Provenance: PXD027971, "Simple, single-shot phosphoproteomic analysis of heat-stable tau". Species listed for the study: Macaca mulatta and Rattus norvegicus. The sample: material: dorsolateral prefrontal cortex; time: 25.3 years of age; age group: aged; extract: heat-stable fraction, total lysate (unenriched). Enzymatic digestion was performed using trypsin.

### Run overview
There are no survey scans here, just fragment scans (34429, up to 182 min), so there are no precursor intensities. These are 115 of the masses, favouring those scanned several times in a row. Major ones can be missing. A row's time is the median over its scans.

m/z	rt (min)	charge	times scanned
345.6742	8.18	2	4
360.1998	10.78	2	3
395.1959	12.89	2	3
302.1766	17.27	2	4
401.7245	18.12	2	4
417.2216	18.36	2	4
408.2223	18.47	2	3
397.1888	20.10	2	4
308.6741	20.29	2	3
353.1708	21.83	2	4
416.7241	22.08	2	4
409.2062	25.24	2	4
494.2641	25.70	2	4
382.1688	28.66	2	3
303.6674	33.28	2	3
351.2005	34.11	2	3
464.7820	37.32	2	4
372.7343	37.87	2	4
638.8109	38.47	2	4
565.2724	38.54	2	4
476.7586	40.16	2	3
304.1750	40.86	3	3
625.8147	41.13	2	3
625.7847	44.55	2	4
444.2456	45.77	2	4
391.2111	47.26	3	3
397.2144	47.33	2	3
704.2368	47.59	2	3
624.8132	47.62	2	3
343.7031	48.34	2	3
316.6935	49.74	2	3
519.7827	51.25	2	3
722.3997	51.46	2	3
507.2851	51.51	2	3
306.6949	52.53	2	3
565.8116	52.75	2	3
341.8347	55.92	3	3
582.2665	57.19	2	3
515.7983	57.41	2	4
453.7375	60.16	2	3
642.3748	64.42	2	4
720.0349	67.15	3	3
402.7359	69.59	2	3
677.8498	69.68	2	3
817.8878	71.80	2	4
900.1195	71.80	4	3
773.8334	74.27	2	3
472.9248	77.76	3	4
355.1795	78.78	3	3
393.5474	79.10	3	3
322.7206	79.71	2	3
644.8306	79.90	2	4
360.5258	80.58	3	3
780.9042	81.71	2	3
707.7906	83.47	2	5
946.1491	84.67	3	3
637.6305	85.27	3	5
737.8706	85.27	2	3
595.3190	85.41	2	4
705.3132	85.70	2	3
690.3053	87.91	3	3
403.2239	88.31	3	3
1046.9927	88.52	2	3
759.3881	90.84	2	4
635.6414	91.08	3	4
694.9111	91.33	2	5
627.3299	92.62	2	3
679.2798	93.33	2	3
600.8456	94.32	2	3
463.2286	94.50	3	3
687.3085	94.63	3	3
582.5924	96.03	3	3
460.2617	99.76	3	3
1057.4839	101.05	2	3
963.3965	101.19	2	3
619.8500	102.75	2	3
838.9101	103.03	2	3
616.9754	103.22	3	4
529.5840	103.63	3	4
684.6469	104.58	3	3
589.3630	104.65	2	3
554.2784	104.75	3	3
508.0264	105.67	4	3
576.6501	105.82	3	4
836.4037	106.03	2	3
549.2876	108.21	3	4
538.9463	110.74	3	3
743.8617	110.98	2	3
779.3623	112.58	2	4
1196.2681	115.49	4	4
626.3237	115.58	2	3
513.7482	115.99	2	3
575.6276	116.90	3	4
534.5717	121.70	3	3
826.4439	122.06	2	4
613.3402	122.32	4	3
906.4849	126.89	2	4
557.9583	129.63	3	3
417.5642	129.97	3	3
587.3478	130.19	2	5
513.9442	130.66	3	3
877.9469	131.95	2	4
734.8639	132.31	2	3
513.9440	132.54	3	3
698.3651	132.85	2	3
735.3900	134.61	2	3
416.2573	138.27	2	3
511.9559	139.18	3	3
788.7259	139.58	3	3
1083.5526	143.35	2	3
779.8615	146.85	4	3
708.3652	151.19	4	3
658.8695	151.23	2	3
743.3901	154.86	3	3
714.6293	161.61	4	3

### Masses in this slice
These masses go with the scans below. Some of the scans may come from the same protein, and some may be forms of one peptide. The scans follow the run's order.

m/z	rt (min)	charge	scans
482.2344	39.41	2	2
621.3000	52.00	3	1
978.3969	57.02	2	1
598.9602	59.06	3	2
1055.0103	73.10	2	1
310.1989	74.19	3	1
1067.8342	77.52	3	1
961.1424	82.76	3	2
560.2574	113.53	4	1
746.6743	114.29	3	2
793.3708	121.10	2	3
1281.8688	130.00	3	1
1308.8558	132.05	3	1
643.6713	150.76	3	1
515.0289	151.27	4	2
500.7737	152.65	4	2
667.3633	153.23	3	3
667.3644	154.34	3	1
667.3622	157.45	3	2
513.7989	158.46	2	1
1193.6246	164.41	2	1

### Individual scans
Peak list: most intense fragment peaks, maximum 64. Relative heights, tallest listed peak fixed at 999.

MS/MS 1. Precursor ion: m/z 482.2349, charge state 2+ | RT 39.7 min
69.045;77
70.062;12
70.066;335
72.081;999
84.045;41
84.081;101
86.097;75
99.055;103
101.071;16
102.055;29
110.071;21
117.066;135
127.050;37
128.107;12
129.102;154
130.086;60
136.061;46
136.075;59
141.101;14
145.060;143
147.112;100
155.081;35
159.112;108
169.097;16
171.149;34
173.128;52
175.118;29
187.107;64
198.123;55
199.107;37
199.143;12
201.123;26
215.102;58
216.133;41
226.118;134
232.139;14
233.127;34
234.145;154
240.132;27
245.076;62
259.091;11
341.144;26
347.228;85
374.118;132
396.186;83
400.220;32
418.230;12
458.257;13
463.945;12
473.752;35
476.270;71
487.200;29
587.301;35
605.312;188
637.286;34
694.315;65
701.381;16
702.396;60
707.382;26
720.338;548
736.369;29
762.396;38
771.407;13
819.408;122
Interpretation: GSVDEELSK (99%)
Labelled peaks:
ion	m/z
V immonium	72.081
E-H2O immonium	84.045
K-NH3 immonium	84.081
L/I immonium	86.097
E immonium	102.055
a2	117.066
b2-H2O	127.050
y1-H2O	129.102
y1-NH3	130.086
b2	145.060
y1	147.112
int. SV-CO	159.112
int. SV-H2O	169.097
int. LS-CO	173.128
int. SV	187.107
int. LS	201.123
int. VD	215.102
a3	216.133
b3-H2O	226.118
y2	234.145
int. DE	245.076
int. EE	259.091
b4-H2O	341.144
y3	347.228
int. DEE	374.118
y4-H2O	458.257
y4	476.270
int. DEEL	487.200
y5-H2O	587.301
y5	605.312
y6	720.338
y7	819.408

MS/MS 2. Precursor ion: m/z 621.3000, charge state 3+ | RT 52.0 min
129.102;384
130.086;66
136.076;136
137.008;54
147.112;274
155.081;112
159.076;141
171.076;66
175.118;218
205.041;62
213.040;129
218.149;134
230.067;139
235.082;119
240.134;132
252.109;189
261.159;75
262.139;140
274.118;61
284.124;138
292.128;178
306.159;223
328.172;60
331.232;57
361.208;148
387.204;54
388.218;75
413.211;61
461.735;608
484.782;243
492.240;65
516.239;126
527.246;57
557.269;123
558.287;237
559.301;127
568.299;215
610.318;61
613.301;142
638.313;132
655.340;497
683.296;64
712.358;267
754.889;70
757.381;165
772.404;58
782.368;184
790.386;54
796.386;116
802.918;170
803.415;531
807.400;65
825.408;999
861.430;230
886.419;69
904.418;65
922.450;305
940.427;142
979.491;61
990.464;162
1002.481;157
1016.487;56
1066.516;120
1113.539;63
Interpretation: TGP[Oxidation]P[Oxidation]GPSGISGPP[Oxidation]GPP[Oxidation]GPSGK (35%) or TGPP[Oxidation]GP[Oxidation]SGISGPP[Oxidation]GPP[Oxidation]GPSGK (35%)
Labelled peaks (top candidate):
ion	m/z
y1-H2O	129.102
y1-NH3	130.086
y1	147.112
int. GP	155.081
b2	159.076
int. GP[Oxidation]	171.076
int. GP[Oxidation]P[Oxidation]	284.124
y7^2	328.172
y4	388.218
y9^2	413.211
y10^2	461.735
y6	558.287
y7-NH3	638.313
y7	655.340
b8	683.296
y8	712.358
b9	796.386
y9-H2O	807.400
y9	825.408
y10	922.450
b11	940.427
y11	979.491
y12	1066.516

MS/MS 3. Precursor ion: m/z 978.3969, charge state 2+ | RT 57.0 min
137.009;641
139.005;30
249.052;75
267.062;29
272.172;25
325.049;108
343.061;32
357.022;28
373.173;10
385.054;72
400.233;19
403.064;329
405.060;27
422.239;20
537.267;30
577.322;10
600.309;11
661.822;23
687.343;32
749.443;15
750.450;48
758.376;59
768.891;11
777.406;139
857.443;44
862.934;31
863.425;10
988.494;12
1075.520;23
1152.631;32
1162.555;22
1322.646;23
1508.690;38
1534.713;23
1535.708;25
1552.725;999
Interpretation: N[Deamidated]KT[Phospho]S[Phospho]TTSSMVASAEQPR (60%) or NKTS[Phospho]T[Phospho]TSSMVASAEQPR as its M+1 isotope (5%) or NKTS[Phospho]TT[Phospho]SSMVASAEQPR as its M+1 isotope (5%) or NKT[Phospho]S[Phospho]TTSSMVASAEQPR as its M+1 isotope (5%)
Labelled peaks (top candidate):
ion	m/z
y2	272.172
y3	400.233
y5	600.309
y6	687.343
y7	758.376
y8	857.443
y9	988.494
y10	1075.520
y11	1162.555

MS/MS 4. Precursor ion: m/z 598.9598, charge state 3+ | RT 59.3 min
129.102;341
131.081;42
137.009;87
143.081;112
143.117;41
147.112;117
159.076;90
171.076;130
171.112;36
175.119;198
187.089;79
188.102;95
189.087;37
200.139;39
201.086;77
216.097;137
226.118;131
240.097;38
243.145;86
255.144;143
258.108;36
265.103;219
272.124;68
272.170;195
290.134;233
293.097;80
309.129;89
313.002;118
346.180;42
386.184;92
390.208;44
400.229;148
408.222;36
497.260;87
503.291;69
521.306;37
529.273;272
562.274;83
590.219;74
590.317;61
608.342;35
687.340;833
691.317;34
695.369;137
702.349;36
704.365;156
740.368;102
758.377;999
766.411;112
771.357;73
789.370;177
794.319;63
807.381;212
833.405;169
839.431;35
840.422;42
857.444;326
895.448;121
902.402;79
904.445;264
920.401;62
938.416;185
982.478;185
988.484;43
Interpretation: NKTSTTSSMVASAEQPR (98%)
Labelled peaks:
ion	m/z
int. AS-CO	131.081
int. VA-CO	143.117
int. AS	159.076
int. TS-H2O	171.076
int. VA	171.112
y1	175.119
int. TS	189.087
int. AE	201.086
b2-NH3	226.118
int. EQ-H2O	240.097
b2	243.145
y2-NH3	255.144
int. EQ	258.108
int. TST-H2O	272.124
y2	272.170
int. TST	290.134
y3	400.229
y4	529.273
y6	687.340
y7-H2O	740.368
y7	758.377
b8-H2O	789.370
b8	807.381
y8-H2O	839.431
y8-NH3	840.422
y8	857.444
b9	938.416
y9	988.484
Likely also present: NTSEASSLNFK, charge 2, m/z 599.29; its peaks: y1 147.112, b2 216.097, y3 408.222, y4 521.306, y5 608.342, y6 695.369, y7 766.411, y8 895.448, y9 982.478

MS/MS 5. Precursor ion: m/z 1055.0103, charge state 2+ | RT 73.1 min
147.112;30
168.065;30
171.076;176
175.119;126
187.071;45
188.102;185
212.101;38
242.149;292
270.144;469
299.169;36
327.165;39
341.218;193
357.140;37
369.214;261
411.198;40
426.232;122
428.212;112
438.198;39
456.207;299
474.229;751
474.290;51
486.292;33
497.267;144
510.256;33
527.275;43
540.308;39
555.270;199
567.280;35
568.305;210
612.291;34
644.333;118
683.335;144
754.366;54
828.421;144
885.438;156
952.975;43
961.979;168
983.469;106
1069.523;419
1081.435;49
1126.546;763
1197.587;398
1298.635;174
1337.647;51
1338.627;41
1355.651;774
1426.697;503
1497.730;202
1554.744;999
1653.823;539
Interpretation: GEP[Oxidation]GVVGAAGTAGPSGPSGLP[Oxidation]GER (75%)
Labelled peaks:
ion	m/z
int. P[Oxidation]G	171.076
y1	175.119
b2	187.071
int. P[Oxidation]GV	270.144
int. VGAA	299.169
int. TAGP	327.165
b4	357.140
int. P[Oxidation]GVV	369.214
int. P[Oxidation]GVVG	426.232
a5	428.212
b5-H2O	438.198
b5	456.207
y4	474.229
int. P[Oxidation]GVVGA	497.267
b6	555.270
b7	612.291
y6	644.333
b8	683.335
b9	754.366
y8	828.421
y9	885.438
y22-H2O^2	952.975
y22^2	961.979
b12	983.469
y11	1069.523
y12	1126.546
y13	1197.587
y14	1298.635
y15-H2O	1337.647
y15-NH3	1338.627
y15	1355.651
y16	1426.697
y17	1497.730
y18	1554.744
y19	1653.823

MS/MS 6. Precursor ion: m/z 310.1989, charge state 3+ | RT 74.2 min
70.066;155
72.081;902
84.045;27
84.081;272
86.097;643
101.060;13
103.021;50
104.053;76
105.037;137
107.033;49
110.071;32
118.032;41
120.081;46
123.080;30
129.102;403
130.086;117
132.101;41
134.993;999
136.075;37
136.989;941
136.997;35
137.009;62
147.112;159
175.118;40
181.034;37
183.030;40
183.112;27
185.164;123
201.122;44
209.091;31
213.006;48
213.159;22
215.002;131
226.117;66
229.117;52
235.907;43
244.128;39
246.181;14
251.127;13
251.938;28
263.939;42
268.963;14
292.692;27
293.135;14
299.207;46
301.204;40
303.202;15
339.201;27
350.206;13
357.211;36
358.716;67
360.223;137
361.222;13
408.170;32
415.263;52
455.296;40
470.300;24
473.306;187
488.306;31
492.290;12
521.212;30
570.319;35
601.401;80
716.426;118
Interpretation: VLDKLGGVK (99%)
Labelled peaks:
ion	m/z
V immonium	72.081
K-NH3 immonium	84.081
L/I immonium	86.097
y1-H2O	129.102
y1-NH3	130.086
y1	147.112
a2	185.164
b2	213.159
y2	246.181
y6-NH3^2	292.692
int. KLG	299.207
y6^2	301.204
y3	303.202
y7-NH3^2	350.206
int. LDK	357.211
y7^2	358.716
y4	360.223
y8^2	415.263
y5	473.306
y6	601.401
y7	716.426

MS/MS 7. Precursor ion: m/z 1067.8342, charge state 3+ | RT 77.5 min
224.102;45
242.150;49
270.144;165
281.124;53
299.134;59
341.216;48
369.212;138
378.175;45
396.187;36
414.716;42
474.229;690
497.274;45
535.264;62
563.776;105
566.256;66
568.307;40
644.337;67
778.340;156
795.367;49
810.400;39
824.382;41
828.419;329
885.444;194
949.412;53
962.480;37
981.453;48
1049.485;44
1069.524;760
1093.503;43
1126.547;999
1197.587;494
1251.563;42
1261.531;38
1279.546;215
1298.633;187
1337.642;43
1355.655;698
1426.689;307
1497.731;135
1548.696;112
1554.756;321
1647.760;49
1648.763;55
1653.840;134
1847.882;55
Interpretation: GPSGPP[Oxidation]GP[Oxidation]DGNKGEP[Oxidation]GVVGAAGTAGPSGPSGLP[Oxidation]GER (45%)
Labelled peaks:
ion	m/z
b3-H2O	224.102
int. P[Oxidation]GV	270.144
b4-H2O	281.124
b4	299.134
int. P[Oxidation]GVV	369.212
b5-H2O	378.175
b5	396.187
y8^2	414.716
y4	474.229
int. P[Oxidation]GVVGA	497.274
y11^2	535.264
y12^2	563.776
b7	566.256
y6	644.337
y8-H2O	810.400
b18^2	824.382
y8	828.419
y9	885.444
y11	1069.524
b12	1093.503
y12	1126.547
y13	1197.587
a14	1251.563
b14-H2O	1261.531
b14	1279.546
y14	1298.633
y15-H2O	1337.642
y15	1355.655
y16	1426.689
y17	1497.731
b17	1548.696
y18	1554.756
b18	1647.760
b18 M+1	1648.763

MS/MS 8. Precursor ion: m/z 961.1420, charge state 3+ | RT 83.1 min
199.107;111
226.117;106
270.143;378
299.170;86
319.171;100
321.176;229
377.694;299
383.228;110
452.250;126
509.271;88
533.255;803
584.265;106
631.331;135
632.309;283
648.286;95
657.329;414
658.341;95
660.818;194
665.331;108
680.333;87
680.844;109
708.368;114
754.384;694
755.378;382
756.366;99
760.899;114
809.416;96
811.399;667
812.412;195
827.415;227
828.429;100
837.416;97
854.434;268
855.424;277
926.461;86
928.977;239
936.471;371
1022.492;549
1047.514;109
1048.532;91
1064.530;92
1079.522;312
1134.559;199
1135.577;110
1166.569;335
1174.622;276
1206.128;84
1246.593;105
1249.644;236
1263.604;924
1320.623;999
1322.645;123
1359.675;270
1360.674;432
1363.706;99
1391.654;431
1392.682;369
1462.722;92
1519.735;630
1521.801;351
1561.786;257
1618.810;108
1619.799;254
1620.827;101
Interpretation: GP[Oxidation]KGENGVVGPTGPVGAAGPSGPNGPP[Oxidation]GPAGSR (55%)
Labelled peaks:
ion	m/z
int. PT	199.107
int. AGP	226.117
b3	299.170
y3	319.171
y8^2	377.694
int. PTGPV	452.250
int. PTGPVG	509.271
b14^2	632.309
y7	657.329
y15^2	660.818
y8	754.384
b8	755.378
y9	811.399
b9-NH3	837.416
b9	854.434
y11	1022.492
b25^2	1064.530
y12	1079.522
b13	1166.569
b29^2	1246.593
y14	1263.604
y15	1320.623
y16	1391.654
y17	1462.722
y18	1519.735
b18	1561.786
b19	1618.810

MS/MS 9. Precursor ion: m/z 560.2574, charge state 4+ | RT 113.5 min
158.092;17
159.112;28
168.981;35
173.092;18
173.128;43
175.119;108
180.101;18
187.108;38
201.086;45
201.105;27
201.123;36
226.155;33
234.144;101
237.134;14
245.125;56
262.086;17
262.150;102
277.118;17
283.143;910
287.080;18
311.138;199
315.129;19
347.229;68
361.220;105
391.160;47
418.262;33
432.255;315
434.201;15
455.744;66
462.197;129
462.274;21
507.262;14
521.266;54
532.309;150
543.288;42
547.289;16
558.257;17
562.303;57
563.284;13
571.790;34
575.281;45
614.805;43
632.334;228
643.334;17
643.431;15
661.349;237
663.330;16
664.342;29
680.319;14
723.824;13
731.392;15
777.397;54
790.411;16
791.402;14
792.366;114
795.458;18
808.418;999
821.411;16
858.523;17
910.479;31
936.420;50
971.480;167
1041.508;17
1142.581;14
Interpretation: PKHVFSVDMTC[Carbamidomethyl]GSC[Carbamidomethyl]AEAVSR (99%)
Labelled peaks:
ion	m/z
y1-NH3	158.092
y1	175.119
b2	226.155
y2-NH3	245.125
y2	262.150
y3	361.220
y4	432.255
b8^2	455.744
b4	462.274
b9^2	521.266
y5-H2O	543.288
b10-NH3^2	563.284
b10^2	571.790
y6	632.334
b12^2	680.319
b13^2	723.824
y7	792.366
b7	795.458
b8	910.479
y9	936.420
b9	1041.508
b10	1142.581
Likely also present: FYFENALSK, charge 2, m/z 559.78; its peaks: y2 234.144, b2 311.138, y3 347.229, y5 532.309, y6 661.349, y7 808.418, y8 971.480

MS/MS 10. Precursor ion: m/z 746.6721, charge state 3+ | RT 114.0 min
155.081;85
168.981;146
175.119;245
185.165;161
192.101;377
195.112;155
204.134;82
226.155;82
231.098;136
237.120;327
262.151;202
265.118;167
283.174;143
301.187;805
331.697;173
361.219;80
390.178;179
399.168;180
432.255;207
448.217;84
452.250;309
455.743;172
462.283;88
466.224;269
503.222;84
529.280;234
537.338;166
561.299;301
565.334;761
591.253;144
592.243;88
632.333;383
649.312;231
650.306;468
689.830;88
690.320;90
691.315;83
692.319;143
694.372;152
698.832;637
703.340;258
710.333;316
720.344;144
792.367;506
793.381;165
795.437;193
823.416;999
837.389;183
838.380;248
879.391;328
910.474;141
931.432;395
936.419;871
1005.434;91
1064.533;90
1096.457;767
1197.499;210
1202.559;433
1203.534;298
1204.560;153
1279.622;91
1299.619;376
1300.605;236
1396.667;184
The same neutral mass as scan 9, at another charge and at about the same time. Shared peaks include scan 9's b8^2, y1, y2, y3, y4, y6, y7 and y9.
Interpretation: PKHVFSVDMTC[Carbamidomethyl]GSC[Carbamidomethyl]AEAVSR (99%)
Labelled peaks:
ion	m/z
y1	175.119
b2	226.155
y2	262.151
y3	361.219
y4	432.255
b8^2	455.743
b4	462.283
y5	561.299
y6	632.333
y7	792.367
y8	879.391
b8	910.474
y9	936.419
y10	1096.457
y11	1197.499

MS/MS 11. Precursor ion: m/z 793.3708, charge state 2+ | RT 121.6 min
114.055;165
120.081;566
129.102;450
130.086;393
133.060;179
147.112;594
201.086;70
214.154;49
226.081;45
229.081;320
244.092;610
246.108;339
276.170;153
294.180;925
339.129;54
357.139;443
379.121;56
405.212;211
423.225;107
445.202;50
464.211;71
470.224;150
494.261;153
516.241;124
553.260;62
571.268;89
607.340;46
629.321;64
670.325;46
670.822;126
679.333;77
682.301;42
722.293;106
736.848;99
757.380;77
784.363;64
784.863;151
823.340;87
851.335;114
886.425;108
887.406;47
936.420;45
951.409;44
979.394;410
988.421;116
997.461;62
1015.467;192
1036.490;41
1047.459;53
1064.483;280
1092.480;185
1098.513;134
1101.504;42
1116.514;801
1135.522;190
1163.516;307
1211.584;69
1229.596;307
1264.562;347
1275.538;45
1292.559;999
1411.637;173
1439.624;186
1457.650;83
Interpretation: VPPEDDSKEGAGEQK (25%)
Labelled peaks:
ion	m/z
y1-H2O	129.102
y1-NH3	130.086
y1	147.112
b3-H2O	276.170
b3	294.180
b4-H2O	405.212
b4	423.225
b7-H2O	722.293
prec-H2O^2	784.363
prec-NH3^2	784.863
y11	1163.516
y12-NH3	1275.538
y12	1292.559
a14	1411.637
b14	1439.624

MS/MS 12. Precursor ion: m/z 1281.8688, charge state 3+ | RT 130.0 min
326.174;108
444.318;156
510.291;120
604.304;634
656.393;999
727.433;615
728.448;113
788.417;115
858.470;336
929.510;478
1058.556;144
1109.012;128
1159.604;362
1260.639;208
Interpretation: IDEPSTPYHSMMGDDEDAC[Carbamidomethyl]SDTETTEAMAPDILAK (60%)
Labelled peaks:
ion	m/z
y4	444.318
int. PDILA	510.291
y6	656.393
y7	727.433
y8	858.470
y9	929.510
y10	1058.556
y11	1159.604
y12	1260.639

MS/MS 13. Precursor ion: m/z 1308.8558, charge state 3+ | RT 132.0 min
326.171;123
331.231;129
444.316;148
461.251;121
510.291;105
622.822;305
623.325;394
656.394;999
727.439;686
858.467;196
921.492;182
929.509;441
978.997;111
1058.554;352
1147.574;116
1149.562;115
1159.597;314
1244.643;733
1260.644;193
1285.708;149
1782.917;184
Interpretation: IDEPST[Phospho]PYHSMMGDDEDAC[Carbamidomethyl]SDTETTEAMAPDILAK as its M+1 isotope (35%) or IDEPS[Phospho]TPYHSMMGDDEDAC[Carbamidomethyl]SDTETTEAMAPDILAK as its M+1 isotope (20%) or IDEPSTPYHS[Phospho]MMGDDEDAC[Carbamidomethyl]SDTETTEAMAPDILAK as its M+1 isotope (15%) or IDEPSTPYHSMMGDDEDAC[Carbamidomethyl]S[Phospho]DTETTEAMAPDILAK as its M+1 isotope (15%)
Labelled peaks (top candidate):
ion	m/z
int. PDI	326.171
y3	331.231
y4	444.316
int. PDILA	510.291
y6	656.394
y8	858.467
y9	929.509
y10	1058.554
y11	1159.597
y12	1260.644

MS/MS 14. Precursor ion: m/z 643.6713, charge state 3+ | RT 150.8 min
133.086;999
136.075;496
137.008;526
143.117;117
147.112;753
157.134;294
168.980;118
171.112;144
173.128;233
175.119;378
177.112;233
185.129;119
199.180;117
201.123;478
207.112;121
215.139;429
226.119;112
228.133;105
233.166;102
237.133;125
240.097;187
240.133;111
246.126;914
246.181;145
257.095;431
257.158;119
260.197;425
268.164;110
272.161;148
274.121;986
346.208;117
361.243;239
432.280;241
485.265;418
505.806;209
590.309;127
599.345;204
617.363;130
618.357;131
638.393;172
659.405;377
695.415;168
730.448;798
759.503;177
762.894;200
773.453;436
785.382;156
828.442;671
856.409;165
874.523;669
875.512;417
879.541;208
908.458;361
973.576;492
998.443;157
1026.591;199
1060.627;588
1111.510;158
Interpretation: IC[Carbamidomethyl]IESEHSVDTLLATLK (99%)
Labelled peaks:
ion	m/z
y1	147.112
a2	246.126
y2	260.197
b2	274.121
y3	361.243
y4	432.280
y11^2	599.345
y7	759.503
y14-H2O^2	762.894
y15^2	828.442
y8	874.523
y16^2	908.458
y10	1060.627

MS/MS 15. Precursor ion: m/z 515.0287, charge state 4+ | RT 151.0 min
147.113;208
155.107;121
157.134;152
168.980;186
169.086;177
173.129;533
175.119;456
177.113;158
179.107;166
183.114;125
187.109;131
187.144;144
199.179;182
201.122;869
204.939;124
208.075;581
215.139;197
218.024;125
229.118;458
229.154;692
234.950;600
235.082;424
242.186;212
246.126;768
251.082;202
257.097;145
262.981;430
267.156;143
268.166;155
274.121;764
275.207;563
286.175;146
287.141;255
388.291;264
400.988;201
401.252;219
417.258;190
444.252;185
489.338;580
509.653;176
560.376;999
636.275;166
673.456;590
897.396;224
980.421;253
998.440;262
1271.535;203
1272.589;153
Against scan 14, this peptide measures about 128.09 Da heavier. Shared peaks include that scan's b2 and y1. Moved by the same mass: that scan's y2 to 388.291 (y3 here), y3 to 489.338 (y4 here), y4 to 560.376 (y5 here).
Interpretation: IC[Carbamidomethyl]IESEHSVDTLLATLKK (90%)
Labelled peaks:
ion	m/z
y1	147.113
a2	246.126
int. LAT-H2O	268.166
b2	274.121
y2	275.207
int. LAT	286.175
y3	388.291
y4	489.338
y5	560.376
b11^2	636.275
y6	673.456
b11	1271.535

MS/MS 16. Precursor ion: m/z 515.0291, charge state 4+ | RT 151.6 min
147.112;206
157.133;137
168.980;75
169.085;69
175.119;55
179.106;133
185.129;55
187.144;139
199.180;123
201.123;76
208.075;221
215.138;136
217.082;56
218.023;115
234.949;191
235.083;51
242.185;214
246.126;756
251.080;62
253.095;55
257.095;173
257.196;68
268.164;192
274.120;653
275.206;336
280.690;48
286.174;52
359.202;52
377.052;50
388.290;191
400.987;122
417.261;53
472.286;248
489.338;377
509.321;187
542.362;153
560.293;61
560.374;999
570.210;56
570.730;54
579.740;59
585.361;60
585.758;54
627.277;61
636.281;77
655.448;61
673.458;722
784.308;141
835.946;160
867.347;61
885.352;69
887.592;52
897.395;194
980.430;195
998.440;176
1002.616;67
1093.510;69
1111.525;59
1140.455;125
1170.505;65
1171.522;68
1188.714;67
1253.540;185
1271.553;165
The same precursor as scan 15. The peaks in common include scan 15's b11, b11^2, y1, y2, y3, y4, y5 and y6.
Interpretation: IC[Carbamidomethyl]IESEHSVDTLLATLKK (99%)
Labelled peaks:
ion	m/z
y1	147.112
int. LA-CO	157.133
int. LA	185.129
int. TL-CO	187.144
int. TL	215.138
int. ES	217.082
int. LK	242.185
a2	246.126
y2-H2O	257.196
int. LAT-H2O	268.164
b2	274.120
y2	275.206
y5^2	280.690
int. LAT	286.174
y3	388.290
y4	489.338
y5-H2O	542.362
y5	560.374
b10^2	585.758
b11-H2O^2	627.277
b11^2	636.281
y6-H2O	655.448
y6	673.458
y15^2	835.946
y8	887.592
y9	1002.616
b10	1170.505
y11	1188.714
b11-H2O	1253.540
b11	1271.553

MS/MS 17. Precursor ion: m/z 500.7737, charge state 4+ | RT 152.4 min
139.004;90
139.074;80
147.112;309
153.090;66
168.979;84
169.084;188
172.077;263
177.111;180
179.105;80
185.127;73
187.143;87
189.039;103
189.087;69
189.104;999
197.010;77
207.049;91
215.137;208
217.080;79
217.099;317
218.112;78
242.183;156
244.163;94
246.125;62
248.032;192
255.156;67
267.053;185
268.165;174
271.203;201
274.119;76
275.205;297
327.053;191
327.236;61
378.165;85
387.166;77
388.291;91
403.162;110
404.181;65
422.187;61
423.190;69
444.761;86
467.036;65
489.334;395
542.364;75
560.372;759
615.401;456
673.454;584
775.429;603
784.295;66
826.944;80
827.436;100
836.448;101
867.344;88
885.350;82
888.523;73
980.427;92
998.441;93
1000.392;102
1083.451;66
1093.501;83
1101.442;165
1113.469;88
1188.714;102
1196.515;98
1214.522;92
Against scan 15, the neutral mass is about 57.02 Da lighter. Shared peaks include that scan's y1, y2, y3, y4, y5 and y6. Moved by the same mass: that scan's b2 to 217.099, b11 to 1214.522.
Interpretation: ICIESEHSVDTLLATLKK (99%)
Labelled peaks:
ion	m/z
y1	147.112
int. LA	185.127
int. TL-CO	187.143
int. ES-CO	189.087
a2	189.104
int. TL	215.137
int. ES	217.080
b2	217.099
int. LK	242.183
y2	275.205
y3	388.291
y4	489.334
y5-H2O	542.364
y5	560.372
y6	673.454
y15-H2O^2	826.944
y15-NH3^2	827.436
b9	998.441
b10	1113.469
y11	1188.714
b11-H2O	1196.515
b11	1214.522

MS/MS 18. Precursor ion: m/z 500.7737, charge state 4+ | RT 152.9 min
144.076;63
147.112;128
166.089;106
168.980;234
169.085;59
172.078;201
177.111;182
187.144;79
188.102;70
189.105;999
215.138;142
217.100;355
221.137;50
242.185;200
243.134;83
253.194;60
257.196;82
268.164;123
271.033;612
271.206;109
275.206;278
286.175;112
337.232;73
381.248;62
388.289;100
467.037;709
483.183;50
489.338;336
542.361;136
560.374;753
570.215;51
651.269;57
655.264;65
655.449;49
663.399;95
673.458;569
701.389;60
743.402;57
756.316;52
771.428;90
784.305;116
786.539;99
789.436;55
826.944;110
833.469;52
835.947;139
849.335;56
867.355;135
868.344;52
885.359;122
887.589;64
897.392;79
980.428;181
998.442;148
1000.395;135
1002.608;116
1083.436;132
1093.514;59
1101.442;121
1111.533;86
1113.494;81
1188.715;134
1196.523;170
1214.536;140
Same precursor as scan 17. Recurring here: that scan's b11, y1, y2, y3, y4, y5, y6 and y11.
Interpretation: ICIESEHSVDTLLATLKK (99%)
Labelled peaks:
ion	m/z
y1	147.112
int. TL-CO	187.144
a2	189.105
int. TL	215.138
b2	217.100
int. LK	242.185
int. IE	243.134
y2-H2O	257.196
int. LAT-H2O	268.164
y2	275.206
int. LAT	286.175
y6^2	337.232
y3	388.289
int. ESEH	483.183
y4	489.338
y5-H2O	542.361
y5	560.374
y6-H2O	655.449
y6	673.458
y14^2	771.428
y7	786.539
y15-H2O^2	826.944
y15^2	835.947
y8	887.589
y9	1002.608
b10	1113.494
y11	1188.715
b11-H2O	1196.523
b11	1214.536

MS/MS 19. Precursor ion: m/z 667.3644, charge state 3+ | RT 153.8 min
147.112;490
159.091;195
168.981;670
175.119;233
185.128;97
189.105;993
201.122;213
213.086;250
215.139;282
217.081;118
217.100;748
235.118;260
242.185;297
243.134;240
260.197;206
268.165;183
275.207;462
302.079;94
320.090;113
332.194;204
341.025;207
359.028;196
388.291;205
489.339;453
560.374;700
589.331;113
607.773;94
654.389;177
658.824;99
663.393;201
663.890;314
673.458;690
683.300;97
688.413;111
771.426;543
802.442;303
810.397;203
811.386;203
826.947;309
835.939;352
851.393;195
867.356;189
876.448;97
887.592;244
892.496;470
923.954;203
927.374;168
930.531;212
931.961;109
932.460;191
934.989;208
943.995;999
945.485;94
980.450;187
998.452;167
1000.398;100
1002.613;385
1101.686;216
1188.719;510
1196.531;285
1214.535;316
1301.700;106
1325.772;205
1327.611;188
The same neutral mass as scan 17, at another charge. The peaks in common include that scan's b11, y1, y2, y3, y4, y5, y6 and y11.
Interpretation: ICIESEHSVDTLLATLKK (99%)
Labelled peaks:
ion	m/z
y1	147.112
int. LA	185.128
a2	189.105
int. TL	215.139
int. ES	217.081
b2	217.100
int. LK	242.185
int. IE	243.134
y2	275.207
y3	388.291
y4	489.339
y5	560.374
b11^2	607.773
y12-H2O^2	654.389
y12^2	663.393
y12^2 M+1	663.890
y6	673.458
y14^2	771.426
y15-H2O^2	826.947
y15^2	835.939
y8	887.592
y16^2	892.496
y17-H2O^2	934.989
y17^2	943.995
b9-H2O	980.450
b9	998.452
y9	1002.613
y10	1101.686
y11	1188.719
b11-H2O	1196.531
b11	1214.535
y12	1325.772
b12	1327.611

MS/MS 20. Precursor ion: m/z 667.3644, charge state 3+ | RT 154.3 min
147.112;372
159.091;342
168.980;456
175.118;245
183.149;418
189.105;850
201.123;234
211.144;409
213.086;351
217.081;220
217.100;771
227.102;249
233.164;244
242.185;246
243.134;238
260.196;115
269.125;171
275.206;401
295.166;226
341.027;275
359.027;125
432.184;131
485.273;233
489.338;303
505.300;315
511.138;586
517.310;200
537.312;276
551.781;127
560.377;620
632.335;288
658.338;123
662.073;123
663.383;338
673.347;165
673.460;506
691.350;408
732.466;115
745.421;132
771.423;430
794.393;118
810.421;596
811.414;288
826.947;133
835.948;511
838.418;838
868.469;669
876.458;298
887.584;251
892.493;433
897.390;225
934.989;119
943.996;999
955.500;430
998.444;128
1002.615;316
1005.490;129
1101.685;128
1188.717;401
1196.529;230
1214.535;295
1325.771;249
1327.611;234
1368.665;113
The same precursor as scan 19. Shared peaks include scan 19's y10, y11, y12, y12^2, y14^2, y15^2, y16^2 and y17^2.
Interpretation: ICIESEHSVDTLLATLKK (99%)
Labelled peaks:
ion	m/z
y1	147.112
a2	189.105
int. ES	217.081
b2	217.100
int. LK	242.185
int. IE	243.134
y2	275.206
y4	489.338
y5	560.377
y12^2	663.383
y6	673.460
y14^2	771.423
y15-H2O^2	826.947
y15^2	835.948
y8	887.584
y16^2	892.493
y17-H2O^2	934.989
y17^2	943.996
b9	998.444
y9	1002.615
y10	1101.685
y11	1188.717
b11-H2O	1196.529
b11	1214.535
y12	1325.771
b12	1327.611

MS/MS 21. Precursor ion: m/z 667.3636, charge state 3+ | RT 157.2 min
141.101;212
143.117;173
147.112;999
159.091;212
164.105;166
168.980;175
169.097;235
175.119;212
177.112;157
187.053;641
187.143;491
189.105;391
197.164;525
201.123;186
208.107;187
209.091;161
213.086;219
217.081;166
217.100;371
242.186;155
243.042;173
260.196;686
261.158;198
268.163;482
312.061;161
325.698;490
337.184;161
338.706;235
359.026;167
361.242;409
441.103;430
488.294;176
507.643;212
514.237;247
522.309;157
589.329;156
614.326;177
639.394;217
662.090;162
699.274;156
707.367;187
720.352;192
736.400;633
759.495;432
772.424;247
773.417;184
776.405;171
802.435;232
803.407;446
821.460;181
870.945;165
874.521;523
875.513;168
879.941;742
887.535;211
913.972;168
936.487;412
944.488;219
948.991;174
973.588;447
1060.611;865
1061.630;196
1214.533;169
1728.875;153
Compared with scan 14, the neutral mass is about 71.08 Da heavier. Shared peaks include scan 14's y1, y2, y3, y7, y8 and y10.
Interpretation: KICIESEHSVDTLLATLK (99%)
Labelled peaks:
ion	m/z
y1	147.112
b2	242.186
y2	260.196
y3	361.242
y7	759.495
b16^2	870.945
y8	874.521
y16^2	879.941
y17^2	936.487
y9	973.588
y10	1060.611

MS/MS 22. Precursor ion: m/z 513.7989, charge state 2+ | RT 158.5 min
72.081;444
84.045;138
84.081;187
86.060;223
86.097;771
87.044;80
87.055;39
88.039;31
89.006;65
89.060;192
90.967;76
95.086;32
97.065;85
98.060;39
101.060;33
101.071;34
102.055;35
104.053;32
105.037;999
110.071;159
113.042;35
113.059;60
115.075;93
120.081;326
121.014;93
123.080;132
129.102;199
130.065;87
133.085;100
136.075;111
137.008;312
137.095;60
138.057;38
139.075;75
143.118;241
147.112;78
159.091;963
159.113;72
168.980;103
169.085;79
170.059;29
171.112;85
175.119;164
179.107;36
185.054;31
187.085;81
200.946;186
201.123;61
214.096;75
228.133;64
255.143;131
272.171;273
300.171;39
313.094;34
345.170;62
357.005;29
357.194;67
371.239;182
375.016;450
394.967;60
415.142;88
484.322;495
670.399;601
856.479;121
Interpretation: GLWWLVPR (99%)
Labelled peaks:
ion	m/z
V immonium	72.081
L/I immonium	86.097
a2	143.118
W immonium	159.091
b2	171.112
y1	175.119
y2-NH3	255.143
y2	272.171
int. LW	300.171
b3	357.194
y3	371.239
y4	484.322
y5	670.399
y6	856.479

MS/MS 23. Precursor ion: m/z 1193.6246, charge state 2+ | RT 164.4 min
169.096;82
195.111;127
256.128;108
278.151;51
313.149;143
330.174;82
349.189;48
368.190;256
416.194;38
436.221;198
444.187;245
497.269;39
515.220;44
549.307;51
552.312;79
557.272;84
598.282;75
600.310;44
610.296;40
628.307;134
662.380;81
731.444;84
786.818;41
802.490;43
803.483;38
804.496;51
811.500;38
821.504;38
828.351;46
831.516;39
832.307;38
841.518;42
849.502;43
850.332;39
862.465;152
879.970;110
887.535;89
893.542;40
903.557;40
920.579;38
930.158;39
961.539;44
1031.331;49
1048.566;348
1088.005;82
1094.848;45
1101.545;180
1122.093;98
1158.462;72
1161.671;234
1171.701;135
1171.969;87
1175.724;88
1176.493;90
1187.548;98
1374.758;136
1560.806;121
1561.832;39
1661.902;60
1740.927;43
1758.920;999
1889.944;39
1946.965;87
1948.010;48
Interpretation: LAPASGMPTGENVISVAELISAMK (99%)
Labelled peaks:
ion	m/z
int. AP	169.096
int. PAS	256.128
y2	278.151
int. PASG	313.149
y3	349.189
y4	436.221
int. PASGM	444.187
b6	497.269
y5	549.307
int. PTGENV	598.282
a7	600.310
b7-H2O	610.296
b7	628.307
y6	662.380
y8	862.465
y17^2	879.970
y9	961.539
y10	1048.566
y22^2	1101.545
y11	1161.671
y13	1374.758
y15	1560.806
y16	1661.902
y17-H2O	1740.927
y17	1758.920
y18	1889.944
y19	1946.965

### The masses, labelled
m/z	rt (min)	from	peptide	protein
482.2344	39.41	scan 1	GSVDEELSK	PPP1R2
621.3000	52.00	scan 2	TGP[Oxidation]P[Oxidation]GPSGISGPP[Oxidation]GPP[Oxidation]GPSGK (only a guess)	COL1A2, if the peptide is right
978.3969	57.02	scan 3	N[Deamidated]KT[Phospho]S[Phospho]TTSSMVASAEQPR (uncertain)	PPP1R2, if the peptide is right
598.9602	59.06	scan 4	NKTSTTSSMVASAEQPR	PPP1R2
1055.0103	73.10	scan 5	GEP[Oxidation]GVVGAAGTAGPSGPSGLP[Oxidation]GER (uncertain)	COL1A2, if the peptide is right
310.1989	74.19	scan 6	VLDKLGGVK	ATOX1
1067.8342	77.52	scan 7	GPSGPP[Oxidation]GP[Oxidation]DGNKGEP[Oxidation]GVVGAAGTAGPSGPSGLP[Oxidation]GER (only a guess)	COL1A2, if the peptide is right
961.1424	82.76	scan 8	GP[Oxidation]KGENGVVGPTGPVGAAGPSGPNGPP[Oxidation]GPAGSR (uncertain)	COL1A2, if the peptide is right
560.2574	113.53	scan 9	PKHVFSVDMTC[Carbamidomethyl]GSC[Carbamidomethyl]AEAVSR	ATOX1
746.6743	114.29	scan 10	PKHVFSVDMTC[Carbamidomethyl]GSC[Carbamidomethyl]AEAVSR	ATOX1
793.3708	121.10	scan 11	VPPEDDSKEGAGEQK (only a guess)	ILF3, if the peptide is right
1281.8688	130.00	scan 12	IDEPSTPYHSMMGDDEDAC[Carbamidomethyl]SDTETTEAMAPDILAK (uncertain)	PPP1R2, if the peptide is right
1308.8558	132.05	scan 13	IDEPST[Phospho]PYHSMMGDDEDAC[Carbamidomethyl]SDTETTEAMAPDILAK as its M+1 isotope (site uncertain)	PPP1R2
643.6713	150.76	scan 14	IC[Carbamidomethyl]IESEHSVDTLLATLK	ATOX1
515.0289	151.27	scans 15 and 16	IC[Carbamidomethyl]IESEHSVDTLLATLKK	ATOX1
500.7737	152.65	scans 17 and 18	ICIESEHSVDTLLATLKK	ATOX1
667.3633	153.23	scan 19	ICIESEHSVDTLLATLKK	ATOX1
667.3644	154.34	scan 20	ICIESEHSVDTLLATLKK	ATOX1
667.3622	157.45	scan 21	KICIESEHSVDTLLATLK	ATOX1
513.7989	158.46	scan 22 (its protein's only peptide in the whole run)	GLWWLVPR	OPALIN (rests on one peptide)
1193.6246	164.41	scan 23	LAPASGMPTGENVISVAELISAMK	LETM1

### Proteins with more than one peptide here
- Scans 1, 4 and 13: 3 peptides of Protein phosphatase 1 regulatory inhibitor subunit 2 (PPP1R2, F6T1H7). These scans cover residues 17-42 and 68-102 of its 205 residues. Scans 3 and 12 may belong here too.
- Scans 6, 9, 10, 14, 15, 16, 17, 18, 19, 20 and 21: 5 peptides of Copper transport protein ATOX1 (ATOX1, H9Z3B8). These scans cover residues 2-30 and 39-57 of its 68 residues.